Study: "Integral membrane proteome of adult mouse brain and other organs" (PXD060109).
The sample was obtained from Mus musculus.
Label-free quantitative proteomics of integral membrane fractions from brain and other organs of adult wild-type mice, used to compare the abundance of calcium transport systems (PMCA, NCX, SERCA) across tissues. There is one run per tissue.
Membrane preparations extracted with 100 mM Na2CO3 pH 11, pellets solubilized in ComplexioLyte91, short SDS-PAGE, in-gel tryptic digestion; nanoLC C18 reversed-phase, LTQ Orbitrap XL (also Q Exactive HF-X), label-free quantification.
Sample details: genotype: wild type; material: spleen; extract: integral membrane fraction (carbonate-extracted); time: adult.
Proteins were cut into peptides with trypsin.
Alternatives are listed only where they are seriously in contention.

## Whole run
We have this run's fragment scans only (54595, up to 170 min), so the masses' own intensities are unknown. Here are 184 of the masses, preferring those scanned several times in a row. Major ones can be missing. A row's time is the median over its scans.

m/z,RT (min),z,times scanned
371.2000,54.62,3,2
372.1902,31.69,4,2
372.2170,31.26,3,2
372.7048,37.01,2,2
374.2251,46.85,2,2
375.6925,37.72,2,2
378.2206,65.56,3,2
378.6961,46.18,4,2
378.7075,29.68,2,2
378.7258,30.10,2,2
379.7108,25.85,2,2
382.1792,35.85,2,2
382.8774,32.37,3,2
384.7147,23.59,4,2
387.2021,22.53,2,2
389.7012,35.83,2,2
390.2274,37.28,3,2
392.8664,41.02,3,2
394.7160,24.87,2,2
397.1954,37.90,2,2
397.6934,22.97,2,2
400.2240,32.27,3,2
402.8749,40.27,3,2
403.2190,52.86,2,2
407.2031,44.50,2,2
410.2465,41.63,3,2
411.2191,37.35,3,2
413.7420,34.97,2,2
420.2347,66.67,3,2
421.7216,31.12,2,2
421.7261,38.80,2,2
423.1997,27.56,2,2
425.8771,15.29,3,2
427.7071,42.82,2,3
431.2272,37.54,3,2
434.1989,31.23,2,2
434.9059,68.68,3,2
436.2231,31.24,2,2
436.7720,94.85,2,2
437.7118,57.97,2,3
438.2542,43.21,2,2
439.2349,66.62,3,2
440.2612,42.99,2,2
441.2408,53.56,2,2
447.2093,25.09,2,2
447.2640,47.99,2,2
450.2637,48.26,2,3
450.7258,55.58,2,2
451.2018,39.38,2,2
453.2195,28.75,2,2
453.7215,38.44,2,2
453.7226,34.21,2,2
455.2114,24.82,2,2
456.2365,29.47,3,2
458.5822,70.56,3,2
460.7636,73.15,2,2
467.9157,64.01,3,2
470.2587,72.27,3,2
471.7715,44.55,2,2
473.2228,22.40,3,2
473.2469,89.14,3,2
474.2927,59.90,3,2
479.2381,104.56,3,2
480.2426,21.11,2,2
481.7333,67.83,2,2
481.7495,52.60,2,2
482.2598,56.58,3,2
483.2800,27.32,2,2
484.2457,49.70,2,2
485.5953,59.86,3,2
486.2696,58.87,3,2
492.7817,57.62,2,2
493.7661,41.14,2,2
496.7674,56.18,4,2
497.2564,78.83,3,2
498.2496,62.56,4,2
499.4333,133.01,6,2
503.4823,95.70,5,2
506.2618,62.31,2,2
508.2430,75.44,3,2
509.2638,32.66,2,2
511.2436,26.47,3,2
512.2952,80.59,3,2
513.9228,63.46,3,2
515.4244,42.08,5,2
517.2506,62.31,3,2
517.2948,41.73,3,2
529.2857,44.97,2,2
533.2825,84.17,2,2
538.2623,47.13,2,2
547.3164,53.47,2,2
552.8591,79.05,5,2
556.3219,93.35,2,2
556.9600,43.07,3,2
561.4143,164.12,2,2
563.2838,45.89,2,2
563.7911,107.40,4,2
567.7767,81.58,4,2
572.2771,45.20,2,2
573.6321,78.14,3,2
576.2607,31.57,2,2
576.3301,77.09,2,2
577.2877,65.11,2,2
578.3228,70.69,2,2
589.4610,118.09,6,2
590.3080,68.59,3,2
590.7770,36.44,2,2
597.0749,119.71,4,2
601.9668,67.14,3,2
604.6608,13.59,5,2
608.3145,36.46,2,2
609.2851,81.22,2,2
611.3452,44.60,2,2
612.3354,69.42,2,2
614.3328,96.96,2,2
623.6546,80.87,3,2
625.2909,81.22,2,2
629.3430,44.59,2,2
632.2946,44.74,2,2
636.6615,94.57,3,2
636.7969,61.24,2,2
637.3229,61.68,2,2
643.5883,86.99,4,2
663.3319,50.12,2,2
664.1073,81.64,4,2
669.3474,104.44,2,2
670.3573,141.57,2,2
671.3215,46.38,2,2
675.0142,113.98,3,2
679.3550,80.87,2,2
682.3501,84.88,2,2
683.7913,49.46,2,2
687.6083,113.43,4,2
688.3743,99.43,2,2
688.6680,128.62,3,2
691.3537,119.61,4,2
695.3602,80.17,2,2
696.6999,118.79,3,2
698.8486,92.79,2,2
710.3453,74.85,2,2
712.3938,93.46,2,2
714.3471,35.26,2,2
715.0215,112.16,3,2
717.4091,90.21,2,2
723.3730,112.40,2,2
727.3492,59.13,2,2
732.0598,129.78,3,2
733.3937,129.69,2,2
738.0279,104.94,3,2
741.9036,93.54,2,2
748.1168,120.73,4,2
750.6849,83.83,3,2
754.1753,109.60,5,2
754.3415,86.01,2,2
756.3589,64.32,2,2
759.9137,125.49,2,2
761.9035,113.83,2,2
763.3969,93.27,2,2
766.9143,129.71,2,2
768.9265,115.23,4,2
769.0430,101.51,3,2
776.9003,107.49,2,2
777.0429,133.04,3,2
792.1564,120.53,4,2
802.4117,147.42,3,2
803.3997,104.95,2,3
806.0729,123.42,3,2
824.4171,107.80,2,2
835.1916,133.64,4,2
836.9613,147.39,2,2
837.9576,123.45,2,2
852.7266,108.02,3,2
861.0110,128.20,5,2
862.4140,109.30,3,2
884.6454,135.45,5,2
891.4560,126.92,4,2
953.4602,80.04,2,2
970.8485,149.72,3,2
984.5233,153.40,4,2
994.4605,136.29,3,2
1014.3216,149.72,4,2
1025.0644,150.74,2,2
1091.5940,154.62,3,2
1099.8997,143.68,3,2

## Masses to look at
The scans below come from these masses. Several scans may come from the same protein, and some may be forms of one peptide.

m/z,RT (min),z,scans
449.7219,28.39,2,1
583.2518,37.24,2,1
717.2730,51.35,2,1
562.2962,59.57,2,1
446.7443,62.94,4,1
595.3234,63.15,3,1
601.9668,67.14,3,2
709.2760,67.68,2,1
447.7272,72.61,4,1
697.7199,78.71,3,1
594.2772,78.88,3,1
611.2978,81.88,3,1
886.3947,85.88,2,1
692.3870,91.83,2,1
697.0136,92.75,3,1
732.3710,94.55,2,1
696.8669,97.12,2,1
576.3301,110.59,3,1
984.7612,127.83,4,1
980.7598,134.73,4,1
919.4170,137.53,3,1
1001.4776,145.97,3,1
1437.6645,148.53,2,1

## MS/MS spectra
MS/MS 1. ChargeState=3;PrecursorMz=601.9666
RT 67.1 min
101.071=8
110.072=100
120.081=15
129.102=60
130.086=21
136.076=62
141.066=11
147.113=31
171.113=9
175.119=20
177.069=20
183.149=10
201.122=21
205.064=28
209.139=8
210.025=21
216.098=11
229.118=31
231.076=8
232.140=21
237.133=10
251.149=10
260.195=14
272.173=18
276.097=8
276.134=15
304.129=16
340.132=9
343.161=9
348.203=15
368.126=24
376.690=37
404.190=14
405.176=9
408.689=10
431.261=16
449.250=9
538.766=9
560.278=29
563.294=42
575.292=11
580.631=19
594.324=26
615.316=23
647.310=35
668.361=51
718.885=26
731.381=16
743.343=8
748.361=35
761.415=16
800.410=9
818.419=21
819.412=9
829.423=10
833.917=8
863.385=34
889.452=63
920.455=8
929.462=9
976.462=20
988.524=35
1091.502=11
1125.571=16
Leading candidate: M[+15.9949]GYTPLHVASHYGNIK 99%
From: Ankyrin-1 (Ank1, Q02357)
Peak annotations:
  110.07 H immonium
  889.45 y8
  136.08 Y immonium
  129.10 y1-H2O
  668.36 y12^2
  563.29 y10^2
  988.52 y9
  147.11 y1
  205.06 b2
  594.32 y5
  718.89 y13^2
  368.13 b3
  615.32 b6-CH4SO
  818.42 y7
  130.09 y1-NH3
  177.07 a2
  580.63 precursor-CH4SO^3
  1125.57 y10
  431.26 y4
  731.38 y6
  304.13 b3-CH4SO
  348.20 internal PLH
  260.20 y2
  141.07 b2-CH4SO
  237.13 internal HV
  408.69 b7^2
  251.15 internal LH
  405.18 b4-CH4SO
  449.25 internal TPLH
  340.13 a3
  171.11 internal VA
  800.41 y14^2
  209.14 internal HV-CO
Likely interfering peptide: LDLDTSGVGDGR (2+), giving y1 175.12, b2 229.12, y2 232.14, y4 404.19, y6 560.28, y7 647.31, y8 748.36, y9 863.39, y10 976.46, y11 1091.50

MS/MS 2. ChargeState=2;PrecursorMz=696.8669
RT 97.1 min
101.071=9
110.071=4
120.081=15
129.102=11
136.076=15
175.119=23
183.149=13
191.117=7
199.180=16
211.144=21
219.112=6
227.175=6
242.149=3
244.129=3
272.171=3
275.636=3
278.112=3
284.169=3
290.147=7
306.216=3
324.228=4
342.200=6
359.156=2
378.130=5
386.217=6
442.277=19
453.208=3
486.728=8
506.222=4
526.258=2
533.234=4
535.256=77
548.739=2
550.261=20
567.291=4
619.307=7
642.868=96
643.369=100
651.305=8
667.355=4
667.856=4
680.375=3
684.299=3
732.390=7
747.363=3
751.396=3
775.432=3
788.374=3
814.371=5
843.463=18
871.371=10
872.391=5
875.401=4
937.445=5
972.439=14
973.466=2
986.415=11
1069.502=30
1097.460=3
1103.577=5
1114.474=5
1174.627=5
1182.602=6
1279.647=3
Leading candidate: IPLPPSWTDNPR 99%
From: Ankyrin-1 (Ank1, Q02357)
Peak annotations:
  535.26 y9^2
  1069.50 y9
  175.12 y1
  211.14 b2
  183.15 a2
  486.73 y8^2
  386.22 y3
  1182.60 y10
  875.40 y7
  324.23 b3
  684.30 internal PPSWTD
  788.37 y6
  306.22 b3-H2O
  272.17 y2
  1279.65 y11

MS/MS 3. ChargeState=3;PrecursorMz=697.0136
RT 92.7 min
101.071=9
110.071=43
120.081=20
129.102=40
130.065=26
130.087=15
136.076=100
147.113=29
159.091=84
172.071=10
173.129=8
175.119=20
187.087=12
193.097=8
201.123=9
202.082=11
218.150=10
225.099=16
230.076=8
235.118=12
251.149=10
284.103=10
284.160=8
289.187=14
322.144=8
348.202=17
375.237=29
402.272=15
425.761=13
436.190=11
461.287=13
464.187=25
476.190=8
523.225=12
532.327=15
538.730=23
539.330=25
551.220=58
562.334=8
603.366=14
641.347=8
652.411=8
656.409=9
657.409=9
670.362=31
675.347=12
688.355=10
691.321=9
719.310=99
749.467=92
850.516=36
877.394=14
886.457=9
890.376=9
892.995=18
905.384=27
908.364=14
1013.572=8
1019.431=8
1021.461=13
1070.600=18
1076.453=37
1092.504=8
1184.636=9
Leading candidate: [+27.9949]-GGSPHSPAWNGYTPLHIAAK 80% or other 20%
From: Ankyrin-1 (Ank1, Q02357), if the peptide is right
Peak annotations:
  136.08 Y immonium
  719.31 b8
  749.47 y7
  159.09 W immonium
  551.22 b6
  110.07 H immonium
  129.10 y1-H2O
  1076.45 b11
  850.52 y8
  375.24 y7^2
  147.11 y1
  905.38 b9
  539.33 y5
  464.19 b5
  538.73 b11^2
  1070.60 y10
  348.20 internal PLH
  225.10 internal HS
  532.33 internal PLHIA
  130.09 y1-NH3
  402.27 y4
  289.19 y3
  877.39 a9
  425.76 y8^2
  461.29 internal PLHI
  235.12 internal PH
  523.23 a6
  436.19 a5
  202.08 a3
  172.07 internal NG
  251.15 internal LH
  218.15 y2
  1184.64 y11
  201.12 y2-NH3
  230.08 b3
  652.41 y6
  1013.57 y9
  1019.43 b10

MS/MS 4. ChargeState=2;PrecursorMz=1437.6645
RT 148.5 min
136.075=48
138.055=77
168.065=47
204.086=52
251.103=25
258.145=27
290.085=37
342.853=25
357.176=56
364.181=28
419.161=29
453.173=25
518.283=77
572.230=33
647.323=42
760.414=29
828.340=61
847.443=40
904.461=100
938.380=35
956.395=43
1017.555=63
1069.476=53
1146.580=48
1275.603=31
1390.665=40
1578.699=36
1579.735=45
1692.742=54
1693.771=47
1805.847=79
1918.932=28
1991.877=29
Leading candidate: YGESYLDQILNGMDEELGSLEELEK 99%
From: Ankyrin-1 (Ank1, Q02357)
Peak annotations:
  904.46 y8
  1805.85 y16
  518.28 y4
  1017.56 y9
  828.34 b7
  357.18 internal LDQ
  1692.74 y15
  1069.48 b9
  1146.58 y10
  136.08 Y immonium
  956.40 b8
  647.32 y5
  1390.67 y12
  847.44 y7
  1578.70 y14
  938.38 b8-H2O
  419.16 b4-H2O
  760.41 y6
  1918.93 y17
  258.15 y2-H2O
  251.10 internal SY

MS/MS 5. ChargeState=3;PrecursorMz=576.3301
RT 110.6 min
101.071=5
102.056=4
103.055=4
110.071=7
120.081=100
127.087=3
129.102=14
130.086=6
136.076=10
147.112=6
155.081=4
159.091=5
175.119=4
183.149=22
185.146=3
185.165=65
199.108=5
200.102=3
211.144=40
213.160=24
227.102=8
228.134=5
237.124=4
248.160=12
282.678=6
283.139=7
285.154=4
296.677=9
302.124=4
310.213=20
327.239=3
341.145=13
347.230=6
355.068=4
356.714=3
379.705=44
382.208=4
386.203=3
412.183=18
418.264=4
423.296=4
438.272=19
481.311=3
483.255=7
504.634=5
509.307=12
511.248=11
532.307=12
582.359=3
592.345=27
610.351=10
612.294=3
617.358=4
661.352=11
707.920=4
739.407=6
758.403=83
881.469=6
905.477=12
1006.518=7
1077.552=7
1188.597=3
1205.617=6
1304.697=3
Leading candidate: LVPLVQATFPENAVTK 99%
From: Ankyrin-1 (Ank1, Q02357)
Peak annotations:
  120.08 F immonium
  758.40 y7
  185.17 a2
  379.71 y7^2
  211.14 internal PL
  213.16 b2
  183.15 internal PL-CO
  310.21 b3
  438.27 internal PLVQ
  412.18 internal PENA
  129.10 y1-H2O
  341.15 internal PEN
  905.48 y8
  509.31 internal PLVQA
  248.16 y2
  532.31 y5
  661.35 y6
  511.25 internal PENAV
  610.35 internal PLVQAT
  227.10 internal PE
  1077.55 y10
  1006.52 y9
  147.11 y1
  1205.62 y11
  347.23 y3
  130.09 y1-NH3
  228.13 internal VQ
  199.11 internal PE-CO
  101.07 Q immonium
  418.26 y4
  102.06 E immonium
  285.15 internal NAV
  423.30 b4
  612.29 internal PENAVT
  1304.70 y12
  386.20 internal NAVT
  1188.60 y11-NH3
  200.10 internal QA

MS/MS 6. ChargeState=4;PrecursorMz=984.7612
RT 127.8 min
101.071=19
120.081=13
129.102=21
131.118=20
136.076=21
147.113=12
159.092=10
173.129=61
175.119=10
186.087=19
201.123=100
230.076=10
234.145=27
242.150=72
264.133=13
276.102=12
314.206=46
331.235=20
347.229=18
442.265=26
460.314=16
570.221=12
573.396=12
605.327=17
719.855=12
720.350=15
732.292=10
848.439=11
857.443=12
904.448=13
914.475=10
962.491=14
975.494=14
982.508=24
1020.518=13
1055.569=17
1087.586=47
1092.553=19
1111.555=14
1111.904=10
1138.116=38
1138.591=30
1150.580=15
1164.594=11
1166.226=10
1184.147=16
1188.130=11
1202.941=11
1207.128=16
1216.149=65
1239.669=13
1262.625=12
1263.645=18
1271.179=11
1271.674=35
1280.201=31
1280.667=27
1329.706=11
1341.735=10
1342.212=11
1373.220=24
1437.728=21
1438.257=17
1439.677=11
Leading candidate: SLLQYGGSANAESVQGVTPLHLAAQEGHTEM[+15.9949]VALLLSK 99%
From: Ankyrin-1 (Ank1, Q02357)
Peak annotations:
  201.12 b2
  242.15 internal LQ
  1216.15 y23^2
  173.13 a2
  1087.59 y20^2
  314.21 b3
  1138.12 y21^2
  1271.67 y24-NH3^2
  1280.20 y24^2
  1138.59 b23-H2O^2
  234.15 y2
  442.27 b4
  982.51 y18^2
  1373.22 y26^2
  136.08 Y immonium
  1437.73 y27^2
  129.10 y1-H2O
  186.09 internal AN
  101.07 Q immonium
  347.23 y3
  605.33 b5
  1184.15 y23-CH4SO^2
  1207.13 y23-H2O^2
  460.31 y4
  1020.52 y29^3
  1239.67 y11-H2O
  573.40 y5
  857.44 y16^2
  147.11 y1
  848.44 y16-H2O^2
  1271.18 y24-H2O^2
  1329.71 y25^2

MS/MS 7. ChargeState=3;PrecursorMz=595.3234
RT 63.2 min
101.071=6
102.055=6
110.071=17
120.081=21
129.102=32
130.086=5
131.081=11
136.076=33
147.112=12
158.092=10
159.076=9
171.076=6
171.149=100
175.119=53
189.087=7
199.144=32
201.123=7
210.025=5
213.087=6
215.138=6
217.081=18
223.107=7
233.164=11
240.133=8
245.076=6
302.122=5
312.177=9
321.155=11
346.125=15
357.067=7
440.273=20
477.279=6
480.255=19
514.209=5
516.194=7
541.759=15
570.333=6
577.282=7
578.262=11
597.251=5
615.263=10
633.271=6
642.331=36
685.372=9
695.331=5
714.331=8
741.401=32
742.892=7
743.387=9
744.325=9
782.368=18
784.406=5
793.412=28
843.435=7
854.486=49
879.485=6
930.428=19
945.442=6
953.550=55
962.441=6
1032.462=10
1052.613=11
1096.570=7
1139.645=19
Leading candidate: VVTDETSVVLVSDKHR 99%
From: Ankyrin-1 (Ank1, Q02357)
Peak annotations:
  171.15 a2
  953.55 y8
  175.12 y1
  854.49 y7
  642.33 y5
  741.40 y6
  199.14 b2
  793.41 y14^2
  440.27 y3
  1139.65 y10
  217.08 internal TD
  110.07 H immonium
  346.13 internal TDE
  1052.61 y9
  158.09 y1-NH3
  685.37 y12^2
  312.18 y2
  743.39 y13^2 13C
  714.33 b7-H2O
  742.89 y13^2
  201.12 internal VT
  189.09 internal TS
  245.08 internal DE
  171.08 internal TS-H2O
  570.33 y10^2
  102.06 E immonium
  477.28 y8^2
  784.41 y14-H2O^2

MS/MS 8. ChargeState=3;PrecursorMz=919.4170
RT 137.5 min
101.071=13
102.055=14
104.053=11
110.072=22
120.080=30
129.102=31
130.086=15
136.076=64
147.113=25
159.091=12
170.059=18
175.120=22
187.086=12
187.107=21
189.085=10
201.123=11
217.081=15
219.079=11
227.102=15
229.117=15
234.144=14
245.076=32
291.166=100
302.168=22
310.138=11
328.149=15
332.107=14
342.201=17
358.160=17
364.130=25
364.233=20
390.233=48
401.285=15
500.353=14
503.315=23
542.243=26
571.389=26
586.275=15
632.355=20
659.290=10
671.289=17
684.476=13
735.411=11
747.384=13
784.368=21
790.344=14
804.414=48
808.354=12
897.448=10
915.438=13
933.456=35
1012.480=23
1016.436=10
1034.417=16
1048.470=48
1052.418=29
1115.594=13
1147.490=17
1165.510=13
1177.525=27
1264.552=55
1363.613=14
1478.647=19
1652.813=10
Leading candidate: MSYPETVDEILDVSEDEGDELVGSK 99%
From: Ankyrin-1 (Ank1, Q02357)
Peak annotations:
  291.17 y3
  136.08 Y immonium
  1264.55 y12
  390.23 y4
  1048.47 y10
  804.41 y8
  933.46 y9
  245.08 internal DE
  129.10 y1-H2O
  1052.42 b9
  1177.53 y11
  542.24 internal PETVD
  364.13 b3-H2O
  147.11 y1
  503.32 y5
  187.11 y4-NH3^2
  632.36 y6
  1478.65 y14
  671.29 internal PETVDE
  358.16 internal DEI
  1147.49 b10-H2O
  342.20 internal ILD
  1034.42 b9-H2O
  328.15 internal PET
  217.08 internal SE
  229.12 internal LD
  227.10 internal PE
  130.09 y1-NH3
  102.06 E immonium
  1363.61 y13
  234.14 y2
  790.34 b7-H2O
  332.11 internal SED
  915.44 y9-H2O
  1165.51 b10
  747.38 y7
  808.35 b7
  310.14 internal PET-H2O
  201.12 internal TV
  219.08 b2
  104.05 M immonium
  189.09 internal SE-CO

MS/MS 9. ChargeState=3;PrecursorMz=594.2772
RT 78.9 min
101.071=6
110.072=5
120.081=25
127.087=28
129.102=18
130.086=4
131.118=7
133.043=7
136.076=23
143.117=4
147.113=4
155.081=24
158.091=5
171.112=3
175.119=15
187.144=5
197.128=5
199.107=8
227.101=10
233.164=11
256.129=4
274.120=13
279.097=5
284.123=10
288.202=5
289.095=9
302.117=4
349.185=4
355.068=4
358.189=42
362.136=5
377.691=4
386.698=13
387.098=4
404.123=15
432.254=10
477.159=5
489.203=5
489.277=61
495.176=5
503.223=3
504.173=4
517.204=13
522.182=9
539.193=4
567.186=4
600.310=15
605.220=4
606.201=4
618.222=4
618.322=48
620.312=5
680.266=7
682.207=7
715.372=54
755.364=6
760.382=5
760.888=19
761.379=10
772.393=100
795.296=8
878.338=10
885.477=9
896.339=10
Leading candidate: LC[+57.0215]QDYDTIGPEGGSLR 99%
From: Ankyrin-1 (Ank1, Q02357)
Peak annotations:
  772.39 y8
  489.28 y5
  715.37 y7
  618.32 y6
  358.19 y7^2
  127.09 internal GP-CO
  155.08 internal GP
  136.08 Y immonium
  404.12 internal C[+57.0215]QD
  175.12 y1
  600.31 y6-H2O
  274.12 b2
  517.20 b4
  386.70 y8^2
  878.34 b7-H2O
  227.10 internal PE
  896.34 b7
  432.25 y4
  284.12 internal GPE
  522.18 internal QDYD
  885.48 y9
  289.10 internal C[+57.0215]Q
  795.30 b6
  199.11 internal PE-CO
  680.27 b5
  133.04 C(cam) immonium
  755.36 y8-NH3
  101.07 Q immonium
  279.10 internal DY
  158.09 y1-NH3
  288.20 y2
  143.12 internal IG-CO
  349.19 y7-H2O^2
  377.69 y8-H2O^2
  567.19 internal C[+57.0215]QDY
  171.11 internal IG

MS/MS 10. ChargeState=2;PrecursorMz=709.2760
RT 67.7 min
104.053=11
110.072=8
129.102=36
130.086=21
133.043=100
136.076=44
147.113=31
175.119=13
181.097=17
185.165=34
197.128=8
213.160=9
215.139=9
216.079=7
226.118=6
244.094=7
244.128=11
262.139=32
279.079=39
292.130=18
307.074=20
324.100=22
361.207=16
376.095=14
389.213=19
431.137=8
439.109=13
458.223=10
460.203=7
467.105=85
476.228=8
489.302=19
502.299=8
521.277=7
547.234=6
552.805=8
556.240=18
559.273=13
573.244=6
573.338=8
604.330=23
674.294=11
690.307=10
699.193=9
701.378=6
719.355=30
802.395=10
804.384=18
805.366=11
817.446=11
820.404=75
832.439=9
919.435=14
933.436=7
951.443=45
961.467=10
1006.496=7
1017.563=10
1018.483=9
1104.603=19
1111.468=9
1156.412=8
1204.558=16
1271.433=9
Leading candidate: C[+39.9949]YC[+57.0215]MTDDKVDK 75% or other 25%
From: Ankyrin-1 (Ank1, Q02357), if the peptide is right
Peak annotations:
  133.04 C(cam) immonium
  467.11 b3
  820.40 y7
  951.44 y8
  136.08 Y immonium
  279.08 a2
  129.10 y1-H2O
  262.14 y2
  147.11 y1
  719.36 y6
  604.33 y5
  324.10 internal YC[+57.0215]
  130.09 y1-NH3
  307.07 b2
  489.30 y4
  556.24 y9^2
  361.21 y3
  439.11 a3
  244.13 y2-H2O
  104.05 M immonium
  802.40 y7-H2O
  458.22 internal DDKV
  699.19 b5
  1271.43 b10
  1111.47 y9
  1156.41 b9
  476.23 y8^2
  933.44 y8-H2O
  460.20 internal TDDK
  547.23 y9-H2O^2

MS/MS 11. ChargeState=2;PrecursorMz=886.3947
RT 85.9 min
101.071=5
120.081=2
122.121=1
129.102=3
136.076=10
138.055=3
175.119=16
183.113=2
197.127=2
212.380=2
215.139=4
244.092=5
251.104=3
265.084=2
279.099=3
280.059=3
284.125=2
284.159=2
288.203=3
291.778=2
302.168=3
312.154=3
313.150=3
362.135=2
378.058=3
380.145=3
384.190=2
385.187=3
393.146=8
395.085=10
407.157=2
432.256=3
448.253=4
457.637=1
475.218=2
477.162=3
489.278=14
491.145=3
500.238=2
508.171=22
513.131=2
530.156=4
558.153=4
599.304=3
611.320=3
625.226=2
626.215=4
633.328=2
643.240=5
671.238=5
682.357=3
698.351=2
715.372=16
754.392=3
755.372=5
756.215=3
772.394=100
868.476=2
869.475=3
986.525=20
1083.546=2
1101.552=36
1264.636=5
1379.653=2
Compared with scan 9, the neutral mass is about 9.03 Da lighter. Recurring here: that scan's y1, y2, y4, y5, y7 and y8. Shifted by that mass: scan 9's b2 to 265.08, b4 to 508.17, b5 to 671.24.
Leading candidate: LC[+47.9847]QDYDTIGPEGGSLR 90%
From: Ankyrin-1 (Ank1, Q02357)
Peak annotations:
  772.39 y8
  1101.55 y11
  508.17 b4
  986.53 y10
  715.37 y7
  175.12 y1
  489.28 y5
  395.09 internal C[+47.9847]QD
  136.08 Y immonium
  393.15 b3
  643.24 a5
  101.07 Q immonium
  755.37 y8-NH3
  671.24 b5
  244.09 internal QD
  215.14 internal TI
  558.15 internal C[+47.9847]QDY
  491.15 b4-NH3
  754.39 y8-H2O
  380.15 internal YDT
  288.20 y2
  280.06 internal C[+47.9847]Q
  279.10 internal DY
  432.26 y4
  251.10 internal DY-CO
  197.13 internal TI-H2O
  265.08 b2
  1083.55 y11-H2O
  284.13 internal GPE
  698.35 y7-NH3
  362.14 internal YDT-H2O
  1379.65 y13
  407.16 internal QDY

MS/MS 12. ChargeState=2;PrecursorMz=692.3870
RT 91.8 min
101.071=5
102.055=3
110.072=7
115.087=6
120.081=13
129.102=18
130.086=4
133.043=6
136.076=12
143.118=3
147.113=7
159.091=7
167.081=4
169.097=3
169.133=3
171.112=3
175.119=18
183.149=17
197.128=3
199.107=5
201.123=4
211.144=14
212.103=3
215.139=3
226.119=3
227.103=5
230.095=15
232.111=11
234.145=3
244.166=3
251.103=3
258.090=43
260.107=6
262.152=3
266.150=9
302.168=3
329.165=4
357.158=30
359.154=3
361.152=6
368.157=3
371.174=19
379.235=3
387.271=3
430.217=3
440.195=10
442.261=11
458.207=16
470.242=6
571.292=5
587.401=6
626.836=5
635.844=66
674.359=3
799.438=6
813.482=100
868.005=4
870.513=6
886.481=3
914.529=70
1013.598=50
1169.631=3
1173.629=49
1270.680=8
Leading candidate: IPC[+57.0215]VTPETVVIR 99%
From: Ankyrin-1 (Ank1, Q02357)
Peak annotations:
  813.48 y7
  914.53 y8
  635.84 y11^2
  1013.60 y9
  1173.63 y10
  258.09 internal PC[+57.0215]
  357.16 internal PC[+57.0215]V
  371.17 b3
  175.12 y1
  183.15 a2
  458.21 internal PC[+57.0215]VT
  230.10 internal PC[+57.0215]-CO
  211.14 b2
  232.11 internal C[+57.0215]V-CO
  1270.68 y11
  260.11 internal C[+57.0215]V
  133.04 C(cam) immonium
  470.24 b4
  361.15 internal C[+57.0215]VT
  626.84 y11-H2O^2
  571.29 b5
  227.10 internal PE
  199.11 internal TP
  201.12 internal VT
  102.06 E immonium
  171.11 internal TP-CO
  387.27 y3

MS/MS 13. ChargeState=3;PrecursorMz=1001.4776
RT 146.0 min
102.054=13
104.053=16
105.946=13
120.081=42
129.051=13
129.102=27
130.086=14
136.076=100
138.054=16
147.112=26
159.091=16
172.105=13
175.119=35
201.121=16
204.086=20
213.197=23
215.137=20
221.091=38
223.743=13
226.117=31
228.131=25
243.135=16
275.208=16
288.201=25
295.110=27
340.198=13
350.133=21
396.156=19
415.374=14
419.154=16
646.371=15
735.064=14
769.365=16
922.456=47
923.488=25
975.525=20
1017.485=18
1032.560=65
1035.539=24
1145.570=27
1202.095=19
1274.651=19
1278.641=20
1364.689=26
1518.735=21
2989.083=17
Against scan 4, the neutral mass is about 128.10 Da heavier. Shifted by that mass: that scan's y4 to 646.37 (y5 here), y7 to 975.53 (y8 here), y8 to 1032.56 (y9 here), y12 to 1518.74 (y13 here).
Leading candidate: YGESYLDQILNGMDEELGSLEELEKK 90%
From: Ankyrin-1 (Ank1, Q02357)
Peak annotations:
  136.08 Y immonium
  1032.56 y9
  221.09 b2
  1145.57 y20^2
  129.10 y1-H2O
  147.11 y1
  1518.74 y13
  350.13 b3
  975.53 y8
  1274.65 y22-H2O^2
  1202.10 y21^2
  419.15 b4-H2O
  275.21 y2
  104.05 M immonium
  646.37 y5
  130.09 y1-NH3
  102.05 E immonium

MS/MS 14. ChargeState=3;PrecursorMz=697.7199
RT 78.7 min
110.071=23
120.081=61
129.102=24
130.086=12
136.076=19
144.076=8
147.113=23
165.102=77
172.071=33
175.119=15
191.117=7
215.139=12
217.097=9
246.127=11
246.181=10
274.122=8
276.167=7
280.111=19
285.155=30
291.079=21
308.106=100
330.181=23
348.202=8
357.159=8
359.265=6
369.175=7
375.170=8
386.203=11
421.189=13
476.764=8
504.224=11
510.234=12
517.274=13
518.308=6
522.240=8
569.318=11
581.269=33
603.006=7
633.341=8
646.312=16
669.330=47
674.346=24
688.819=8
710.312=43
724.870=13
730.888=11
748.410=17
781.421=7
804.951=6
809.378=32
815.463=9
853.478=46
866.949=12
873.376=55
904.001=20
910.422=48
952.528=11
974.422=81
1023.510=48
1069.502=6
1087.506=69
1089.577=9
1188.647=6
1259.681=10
Leading candidate: NGLTPLHVAVHHNNLDIVK 99%
From: Ankyrin-1 (Ank1, Q02357)
Peak annotations:
  853.48 y15^2
  172.07 b2
  285.16 b3
  129.10 y1-H2O
  147.11 y1
  110.07 H immonium
  904.00 y16^2
  748.41 y13^2
  130.09 y1-NH3
  866.95 b16^2
  386.20 b4
  952.53 y8
  246.18 y2
  1259.68 y11
  1089.58 y9
  815.46 y7
  476.76 y8^2
  144.08 a2
  348.20 internal PLH
  369.18 b4-NH3
  603.01 y16^3
  359.27 y3
  518.31 internal PLHVA
  804.95 y14^2
  1188.65 y10
Likely interfering peptide: FC[+57.0215]LTYEASM[+15.9949]TR (2+), giving y1 175.12, y2 276.17, b2 308.11, b3 421.19, y4 510.23, b4 522.24, y5 581.27, y6 710.31, y7 873.38, y8 974.42, y9 1087.51

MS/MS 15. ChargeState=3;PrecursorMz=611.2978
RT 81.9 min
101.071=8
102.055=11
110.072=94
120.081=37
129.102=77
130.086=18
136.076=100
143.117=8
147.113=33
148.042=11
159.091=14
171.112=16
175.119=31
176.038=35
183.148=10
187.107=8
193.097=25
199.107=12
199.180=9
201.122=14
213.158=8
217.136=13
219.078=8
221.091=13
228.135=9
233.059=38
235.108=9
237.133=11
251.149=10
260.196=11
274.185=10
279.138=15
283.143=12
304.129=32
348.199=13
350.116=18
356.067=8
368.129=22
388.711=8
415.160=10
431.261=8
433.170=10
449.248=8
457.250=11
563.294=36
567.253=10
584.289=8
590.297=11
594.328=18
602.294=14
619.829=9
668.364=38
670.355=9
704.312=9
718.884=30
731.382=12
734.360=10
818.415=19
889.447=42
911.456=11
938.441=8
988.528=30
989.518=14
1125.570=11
Relative to scan 1, this peptide measures about 27.99 Da heavier. Shared peaks include that scan's y6, y7, y8, y9, y10, y10^2, y12^2 and y13^2. Shifted by that mass: that scan's b2 to 233.06.
Leading candidate: [+27.9949]-M[+15.9949]GYTPLHVASHYGNIK 90%
From: Ankyrin-1 (Ank1, Q02357)
Peak annotations:
  136.08 Y immonium
  110.07 H immonium
  129.10 y1-H2O
  889.45 y8
  668.36 y12^2
  233.06 b2
  563.29 y10^2
  176.04 b1
  147.11 y1
  718.88 y13^2
  988.53 y9
  193.10 internal GY-CO
  368.13 a3
  818.42 y7
  130.09 y1-NH3
  594.33 y5
  171.11 internal VA
  221.09 internal GY
  731.38 y6
  199.11 internal TP
  260.20 y2
  148.04 a1
  1125.57 y10
  237.13 internal HV
  251.15 internal LH
  433.17 b4-CH4SO
  619.83 y11^2
  228.14 internal NI
  449.25 internal TPLH
  431.26 y4
  143.12 internal VA-CO

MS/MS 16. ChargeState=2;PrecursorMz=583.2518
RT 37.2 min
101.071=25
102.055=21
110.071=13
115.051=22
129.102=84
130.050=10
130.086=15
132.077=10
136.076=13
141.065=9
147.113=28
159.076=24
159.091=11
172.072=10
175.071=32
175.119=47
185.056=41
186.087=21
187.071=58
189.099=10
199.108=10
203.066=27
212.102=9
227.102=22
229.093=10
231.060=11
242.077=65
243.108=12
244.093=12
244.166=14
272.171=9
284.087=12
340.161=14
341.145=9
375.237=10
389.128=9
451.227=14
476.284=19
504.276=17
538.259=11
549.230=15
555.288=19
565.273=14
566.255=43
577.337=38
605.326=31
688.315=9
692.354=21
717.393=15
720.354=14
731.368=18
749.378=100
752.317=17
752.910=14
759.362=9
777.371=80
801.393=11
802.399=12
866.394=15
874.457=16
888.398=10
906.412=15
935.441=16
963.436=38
Leading candidate: DSGEGDT[+27.9949]TSLR 50% or DSGEGDTT[+27.9949]SLR 30% or DSGEGDTTS[+27.9949]LR 5%
The fragments leave the site open.
From: Ankyrin-1 (Ank1, Q02357)
Peak annotations (best match):
  777.37 y7
  242.08 b3-H2O
  175.12 y1
  185.06 b2-H2O
  963.44 y9
  175.07 a2
  605.33 y5
  203.07 b2
  102.06 E immonium
  476.28 y4
  906.41 y8
  720.35 y6
  244.09 internal GEG
  888.40 y8-H2O
  375.24 y3
  389.13 b4
  759.36 y7-H2O

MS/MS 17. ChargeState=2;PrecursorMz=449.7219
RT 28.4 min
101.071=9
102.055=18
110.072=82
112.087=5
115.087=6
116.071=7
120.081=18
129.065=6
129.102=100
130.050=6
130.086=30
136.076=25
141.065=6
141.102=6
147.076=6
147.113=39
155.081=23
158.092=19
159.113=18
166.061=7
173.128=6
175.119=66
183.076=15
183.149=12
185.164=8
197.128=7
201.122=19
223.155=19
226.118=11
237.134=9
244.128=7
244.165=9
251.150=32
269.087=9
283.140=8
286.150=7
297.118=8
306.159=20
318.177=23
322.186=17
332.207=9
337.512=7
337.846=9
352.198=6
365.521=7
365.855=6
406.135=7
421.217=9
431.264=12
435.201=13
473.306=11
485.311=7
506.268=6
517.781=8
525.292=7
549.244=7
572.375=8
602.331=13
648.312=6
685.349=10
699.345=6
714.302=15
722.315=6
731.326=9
Leading candidate: [-17.0265]-QANGNLGNK 99%
From: Ankyrin-1 (Ank1, Q02357)
Peak annotations:
  129.10 y1-H2O
  147.11 y1
  130.09 y1-NH3
  318.18 y3
  155.08 a2
  183.08 b2
  602.33 y6
  431.26 y4
  101.07 Q immonium
  297.12 b3
  244.13 y2-NH3
  699.35 y7-NH3

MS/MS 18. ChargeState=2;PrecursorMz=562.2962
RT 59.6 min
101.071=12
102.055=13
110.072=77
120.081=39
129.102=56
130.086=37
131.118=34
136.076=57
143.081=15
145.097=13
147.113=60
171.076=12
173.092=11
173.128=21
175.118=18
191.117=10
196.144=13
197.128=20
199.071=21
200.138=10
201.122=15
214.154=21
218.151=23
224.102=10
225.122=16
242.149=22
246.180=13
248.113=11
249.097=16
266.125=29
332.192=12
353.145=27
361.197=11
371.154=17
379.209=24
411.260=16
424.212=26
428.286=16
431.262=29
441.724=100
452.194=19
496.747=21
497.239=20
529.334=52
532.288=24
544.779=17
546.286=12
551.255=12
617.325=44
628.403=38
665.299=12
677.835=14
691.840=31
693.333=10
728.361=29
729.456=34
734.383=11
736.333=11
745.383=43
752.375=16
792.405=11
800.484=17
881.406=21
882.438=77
Leading candidate: LQHQADVNAK 99%
From: Ankyrin-1 (Ank1, Q02357)
Peak annotations:
  441.72 y8^2
  882.44 y8
  110.07 H immonium
  147.11 y1
  129.10 y1-H2O
  617.33 y6
  745.38 y7
  130.09 y1-NH3
  266.13 internal QH
  431.26 y4
  728.36 y7-NH3
  379.21 b3
  218.15 y2
  242.15 b2
  214.15 a2
  496.75 y9-H2O^2
  497.24 y9-NH3^2
  225.12 b2-NH3
  201.12 y2-NH3
  332.19 y3
  546.29 y5
  101.07 Q immonium
  361.20 b3-H2O
  792.41 b7
  693.33 b6
  200.14 y2-H2O

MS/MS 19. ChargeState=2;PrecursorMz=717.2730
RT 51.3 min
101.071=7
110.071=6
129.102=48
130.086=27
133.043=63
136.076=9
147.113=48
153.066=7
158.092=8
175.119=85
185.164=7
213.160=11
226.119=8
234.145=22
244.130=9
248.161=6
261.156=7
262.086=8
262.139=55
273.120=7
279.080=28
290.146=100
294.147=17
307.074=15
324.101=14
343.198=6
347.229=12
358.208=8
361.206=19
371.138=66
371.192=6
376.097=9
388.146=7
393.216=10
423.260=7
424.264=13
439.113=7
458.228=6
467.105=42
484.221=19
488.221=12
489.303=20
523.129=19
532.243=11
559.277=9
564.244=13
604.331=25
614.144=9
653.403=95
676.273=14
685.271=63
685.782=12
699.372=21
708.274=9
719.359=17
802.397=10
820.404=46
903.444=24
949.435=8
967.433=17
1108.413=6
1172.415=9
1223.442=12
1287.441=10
Leading candidate: C[+39.9949]YC[+57.0215]M[+15.9949]TDDKVDK 75% or other 25%
From: Ankyrin-1 (Ank1, Q02357), if the peptide is right
Peak annotations:
  133.04 C(cam) immonium
  685.27 precursor-CH4SO^2
  262.14 y2
  147.11 y1
  129.10 y1-H2O
  820.40 y7
  467.11 b3
  279.08 a2
  130.09 y1-NH3
  604.33 y5
  903.44 y8-CH4SO
  489.30 y4
  361.21 y3
  484.22 y8^2
  967.43 y8
  719.36 y6
  307.07 b2
  564.24 y9^2
  532.24 y9-CH4SO^2
  1287.44 b10
  802.40 y7-H2O
  1172.42 b9
  708.27 precursor-H2O^2
  244.13 y2-H2O
  614.14 b4
  136.08 Y immonium
  949.44 y8-H2O
  439.11 a3
  343.20 y3-H2O
  1108.41 b9-CH4SO

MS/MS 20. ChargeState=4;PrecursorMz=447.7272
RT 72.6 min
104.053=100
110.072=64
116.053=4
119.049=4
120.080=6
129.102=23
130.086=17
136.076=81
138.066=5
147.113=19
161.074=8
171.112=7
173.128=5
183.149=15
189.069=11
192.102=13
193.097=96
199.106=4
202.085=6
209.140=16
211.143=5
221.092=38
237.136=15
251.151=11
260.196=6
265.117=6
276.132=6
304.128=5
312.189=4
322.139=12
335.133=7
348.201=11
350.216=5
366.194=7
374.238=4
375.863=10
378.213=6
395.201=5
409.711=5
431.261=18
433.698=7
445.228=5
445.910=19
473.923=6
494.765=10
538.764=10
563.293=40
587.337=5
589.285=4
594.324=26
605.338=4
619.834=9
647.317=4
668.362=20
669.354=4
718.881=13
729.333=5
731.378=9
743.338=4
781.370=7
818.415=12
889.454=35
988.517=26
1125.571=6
Against scan 1, the neutral mass is about 16.00 Da lighter. Shared peaks include scan 1's y6, y7, y8, y9, y10, y10^2, y12^2 and y13^2. Moved by the same mass: scan 1's b2 to 189.07.
Leading candidate: MGYTPLHVASHYGNIK 99%
From: Ankyrin-1 (Ank1, Q02357)
Peak annotations:
  104.05 M immonium
  193.10 internal GY-CO
  136.08 Y immonium
  110.07 H immonium
  563.29 y10^2
  221.09 internal GY
  889.45 y8
  988.52 y9
  594.32 y5
  129.10 y1-H2O
  668.36 y12^2
  445.91 y12^3
  147.11 y1
  431.26 y4
  130.09 y1-NH3
  209.14 internal HV-CO
  183.15 internal PL-CO
  237.14 internal HV
  718.88 y13^2
  818.42 y7
  322.14 internal GYT
  189.07 b2
  348.20 internal PLH
  251.15 internal LH
  494.77 y9^2
  375.86 y10^3
  731.38 y6
  619.83 y11^2
  161.07 a2
  171.11 internal VA
  335.13 internal YGN
  366.19 y6^2
  265.12 internal YT
  1125.57 y10
  260.20 y2
  211.14 internal PL
  304.13 internal GYT-H2O
  445.23 y8^2
  409.71 y7^2
  350.22 internal LHV
  395.20 internal HVAS
  605.34 internal PLHVAS
  312.19 internal TPL
  374.24 y3
  199.11 internal TP

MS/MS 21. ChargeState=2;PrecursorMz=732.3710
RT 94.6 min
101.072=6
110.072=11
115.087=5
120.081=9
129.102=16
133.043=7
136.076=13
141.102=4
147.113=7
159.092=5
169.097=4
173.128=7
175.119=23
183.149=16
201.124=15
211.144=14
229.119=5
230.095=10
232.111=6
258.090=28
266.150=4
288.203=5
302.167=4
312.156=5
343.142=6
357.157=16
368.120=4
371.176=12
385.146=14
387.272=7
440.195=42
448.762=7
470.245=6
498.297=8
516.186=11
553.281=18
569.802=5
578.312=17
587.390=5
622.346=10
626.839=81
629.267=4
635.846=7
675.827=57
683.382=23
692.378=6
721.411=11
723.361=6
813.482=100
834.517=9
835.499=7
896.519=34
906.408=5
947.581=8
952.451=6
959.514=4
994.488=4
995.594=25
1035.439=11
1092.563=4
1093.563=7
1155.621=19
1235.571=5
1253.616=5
Relative to scan 12, the neutral mass is about 79.97 Da heavier. The peaks in common include that scan's b2, b3, b4, y1, y3 and y7. Shifted by that mass, divided by the ion's charge: that scan's y8 to 994.49, y9 to 1093.56, y11^2 to 675.83.
Leading candidate: IPC[+57.0215]VT[+79.9663]PETVVIR 99%
From: Ankyrin-1 (Ank1, Q02357)
Peak annotations:
  813.48 y7
  626.84 y11-H3PO4^2
  675.83 y11^2
  896.52 y8-H3PO4
  258.09 internal PC[+57.0215]
  995.59 y9-H3PO4
  175.12 y1
  683.38 precursor-H3PO4^2
  1155.62 y10-H3PO4
  553.28 b5-H3PO4
  578.31 y10-H3PO4^2
  183.15 a2
  357.16 internal PC[+57.0215]V
  201.12 internal TV
  211.14 b2
  371.18 b3
  230.10 internal PC[+57.0215]-CO
  498.30 y9-H3PO4^2
  1093.56 y9
  387.27 y3
  133.04 C(cam) immonium
  173.13 internal TV-CO
  448.76 y8-H3PO4^2
  723.36 precursor-H2O^2
  470.25 b4
  587.39 y5
  1235.57 y10-H2O
  288.20 y2
  994.49 y8

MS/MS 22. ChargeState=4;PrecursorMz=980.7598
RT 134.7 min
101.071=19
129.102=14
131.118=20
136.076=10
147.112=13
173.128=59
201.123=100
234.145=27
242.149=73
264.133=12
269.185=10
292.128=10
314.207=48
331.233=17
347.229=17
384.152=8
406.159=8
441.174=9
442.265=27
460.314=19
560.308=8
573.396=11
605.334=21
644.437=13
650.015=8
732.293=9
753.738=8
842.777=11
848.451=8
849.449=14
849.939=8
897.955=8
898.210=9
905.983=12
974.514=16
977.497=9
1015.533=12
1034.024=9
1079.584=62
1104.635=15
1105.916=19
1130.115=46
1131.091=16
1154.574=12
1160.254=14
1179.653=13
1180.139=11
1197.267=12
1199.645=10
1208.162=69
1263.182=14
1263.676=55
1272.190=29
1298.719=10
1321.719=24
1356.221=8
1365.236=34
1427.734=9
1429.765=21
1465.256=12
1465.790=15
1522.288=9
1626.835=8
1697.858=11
Relative to scan 6, the neutral mass is about 16.01 Da lighter. Recurring here: that scan's b3, b4, b5, y1, y2, y3, y4 and y5. Shifted by that mass, divided by the ion's charge: scan 6's y16^2 to 849.45, y18^2 to 974.51, y20^2 to 1079.58, y21^2 to 1130.12, y23^2 to 1208.16.
Leading candidate: SLLQYGGSANAESVQGVTPLHLAAQEGHTEMVALLLSK 99%
From: Ankyrin-1 (Ank1, Q02357)
Peak annotations:
  201.12 b2
  242.15 internal LQ
  1208.16 y23^2
  1079.58 y20^2
  173.13 a2
  1263.68 y24-NH3^2
  314.21 b3
  1130.12 y21^2
  1365.24 y26^2
  1272.19 y24^2
  234.15 y2
  442.27 b4
  1321.72 y25^2
  605.33 b5
  1429.77 y27^2
  1105.92 y33^3
  101.07 Q immonium
  460.31 y4
  347.23 y3
  974.51 y18^2
  1104.64 y10
  849.45 y16^2
  1160.25 y34^3
  1263.18 y24-H2O^2
  129.10 y1-H2O
  644.44 y6
  1179.65 y22^2
  147.11 y1
  905.98 y17^2
  1465.26 y28^2
  264.13 internal QY-CO
  573.40 y5
  1697.86 y16
  1298.72 y12
  136.08 Y immonium
  292.13 internal QY
  1199.65 y23-NH3^2
  1522.29 y29^2
  1427.73 y13
  1626.84 y15
  650.02 y18^3
  753.74 y21^3
  1356.22 y26-H2O^2
  848.45 y24^3

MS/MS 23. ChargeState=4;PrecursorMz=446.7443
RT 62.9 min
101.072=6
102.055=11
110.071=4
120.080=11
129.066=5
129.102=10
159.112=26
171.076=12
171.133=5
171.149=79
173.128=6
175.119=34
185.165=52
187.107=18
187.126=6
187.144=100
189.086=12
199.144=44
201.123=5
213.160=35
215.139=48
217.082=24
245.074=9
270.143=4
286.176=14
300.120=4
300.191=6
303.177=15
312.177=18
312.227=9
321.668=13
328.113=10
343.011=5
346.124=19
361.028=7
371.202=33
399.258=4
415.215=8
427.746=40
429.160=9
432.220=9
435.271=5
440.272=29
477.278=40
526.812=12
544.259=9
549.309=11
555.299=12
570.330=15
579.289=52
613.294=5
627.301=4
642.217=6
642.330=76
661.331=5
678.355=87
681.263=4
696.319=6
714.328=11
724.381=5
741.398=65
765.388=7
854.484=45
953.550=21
Same neutral mass as scan 7, in a different charge state and at about the same time. The peaks in common include that scan's y2, y3, y5, y6, y7, y8, y8^2 and y10^2.
Leading candidate: VVTDETSVVLVSDKHR 99%
From: Ankyrin-1 (Ank1, Q02357)
Peak annotations:
  171.15 a2
  642.33 y5
  741.40 y6
  185.17 internal VL-CO
  854.48 y7
  199.14 b2
  427.75 y7^2
  477.28 y8^2
  213.16 internal VL
  175.12 y1
  371.20 y6^2
  440.27 y3
  159.11 internal SV-CO
  217.08 internal TD
  953.55 y8
  346.12 internal TDE
  312.18 y2
  187.11 internal SV
  570.33 y10^2
  286.18 internal SVV
  321.67 y5^2
  189.09 internal TS
  555.30 y4
  526.81 y9^2
  171.08 internal TS-H2O
  102.06 E immonium
  714.33 b7-H2O
  328.11 internal TDE-H2O
  544.26 b5
  312.23 internal VVL
  245.07 internal DE
  415.22 b4
  300.19 b3
  173.13 internal VT-CO
  201.12 internal VT
  399.26 internal SVVL
  627.30 b6-H2O
  110.07 H immonium
Likely interfering peptide: KIC[+57.0215]TASENFLR (3+), giving y3 435.27, y4 549.31, b6 661.33, y5 678.36, y6 765.39

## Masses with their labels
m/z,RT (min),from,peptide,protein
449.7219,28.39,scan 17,[-17.0265]-QANGNLGNK,Ank1
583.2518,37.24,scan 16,DSGEGDT[+27.9949]TSLR (site uncertain),Ank1
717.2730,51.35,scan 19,C[+39.9949]YC[+57.0215]M[+15.9949]TDDKVDK (uncertain),"Ank1, if the peptide is right"
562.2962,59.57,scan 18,LQHQADVNAK,Ank1
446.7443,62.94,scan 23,VVTDETSVVLVSDKHR,Ank1
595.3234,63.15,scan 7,VVTDETSVVLVSDKHR,Ank1
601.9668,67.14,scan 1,M[+15.9949]GYTPLHVASHYGNIK,Ank1
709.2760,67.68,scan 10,C[+39.9949]YC[+57.0215]MTDDKVDK (uncertain),"Ank1, if the peptide is right"
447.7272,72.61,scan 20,MGYTPLHVASHYGNIK,Ank1
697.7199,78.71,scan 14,NGLTPLHVAVHHNNLDIVK,Ank1
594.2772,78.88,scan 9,LC[+57.0215]QDYDTIGPEGGSLR,Ank1
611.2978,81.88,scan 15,[+27.9949]-M[+15.9949]GYTPLHVASHYGNIK,Ank1
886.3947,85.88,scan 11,LC[+47.9847]QDYDTIGPEGGSLR,Ank1
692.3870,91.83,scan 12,IPC[+57.0215]VTPETVVIR,Ank1
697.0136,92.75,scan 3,[+27.9949]-GGSPHSPAWNGYTPLHIAAK (uncertain),"Ank1, if the peptide is right"
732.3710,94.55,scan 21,IPC[+57.0215]VT[+79.9663]PETVVIR,Ank1
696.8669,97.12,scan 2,IPLPPSWTDNPR,Ank1
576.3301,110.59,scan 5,LVPLVQATFPENAVTK,Ank1
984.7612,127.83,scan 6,SLLQYGGSANAESVQGVTPLHLAAQEGHTEM[+15.9949]VALLLSK,Ank1
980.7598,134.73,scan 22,SLLQYGGSANAESVQGVTPLHLAAQEGHTEMVALLLSK,Ank1
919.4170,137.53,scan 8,MSYPETVDEILDVSEDEGDELVGSK,Ank1
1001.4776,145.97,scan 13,YGESYLDQILNGMDEELGSLEELEKK,Ank1
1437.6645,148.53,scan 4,YGESYLDQILNGMDEELGSLEELEK,Ank1

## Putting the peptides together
- Scans 1, 2, 4, 5, 6, 7, 8, 9, 11, 12, 13, 14, 15, 16, 17, 18, 20, 21, 22 and 23: 14 peptides of Ankyrin-1 (Ank1, Q02357). These scans cover residues 564-582, 616-662, 696-711, 717-726, 784-824, 858-869, 1020-1045, 1065-1080, 1083-1098 and 1145-1167 of its 1862 residues. Scans 3, 10 and 19 may belong here too.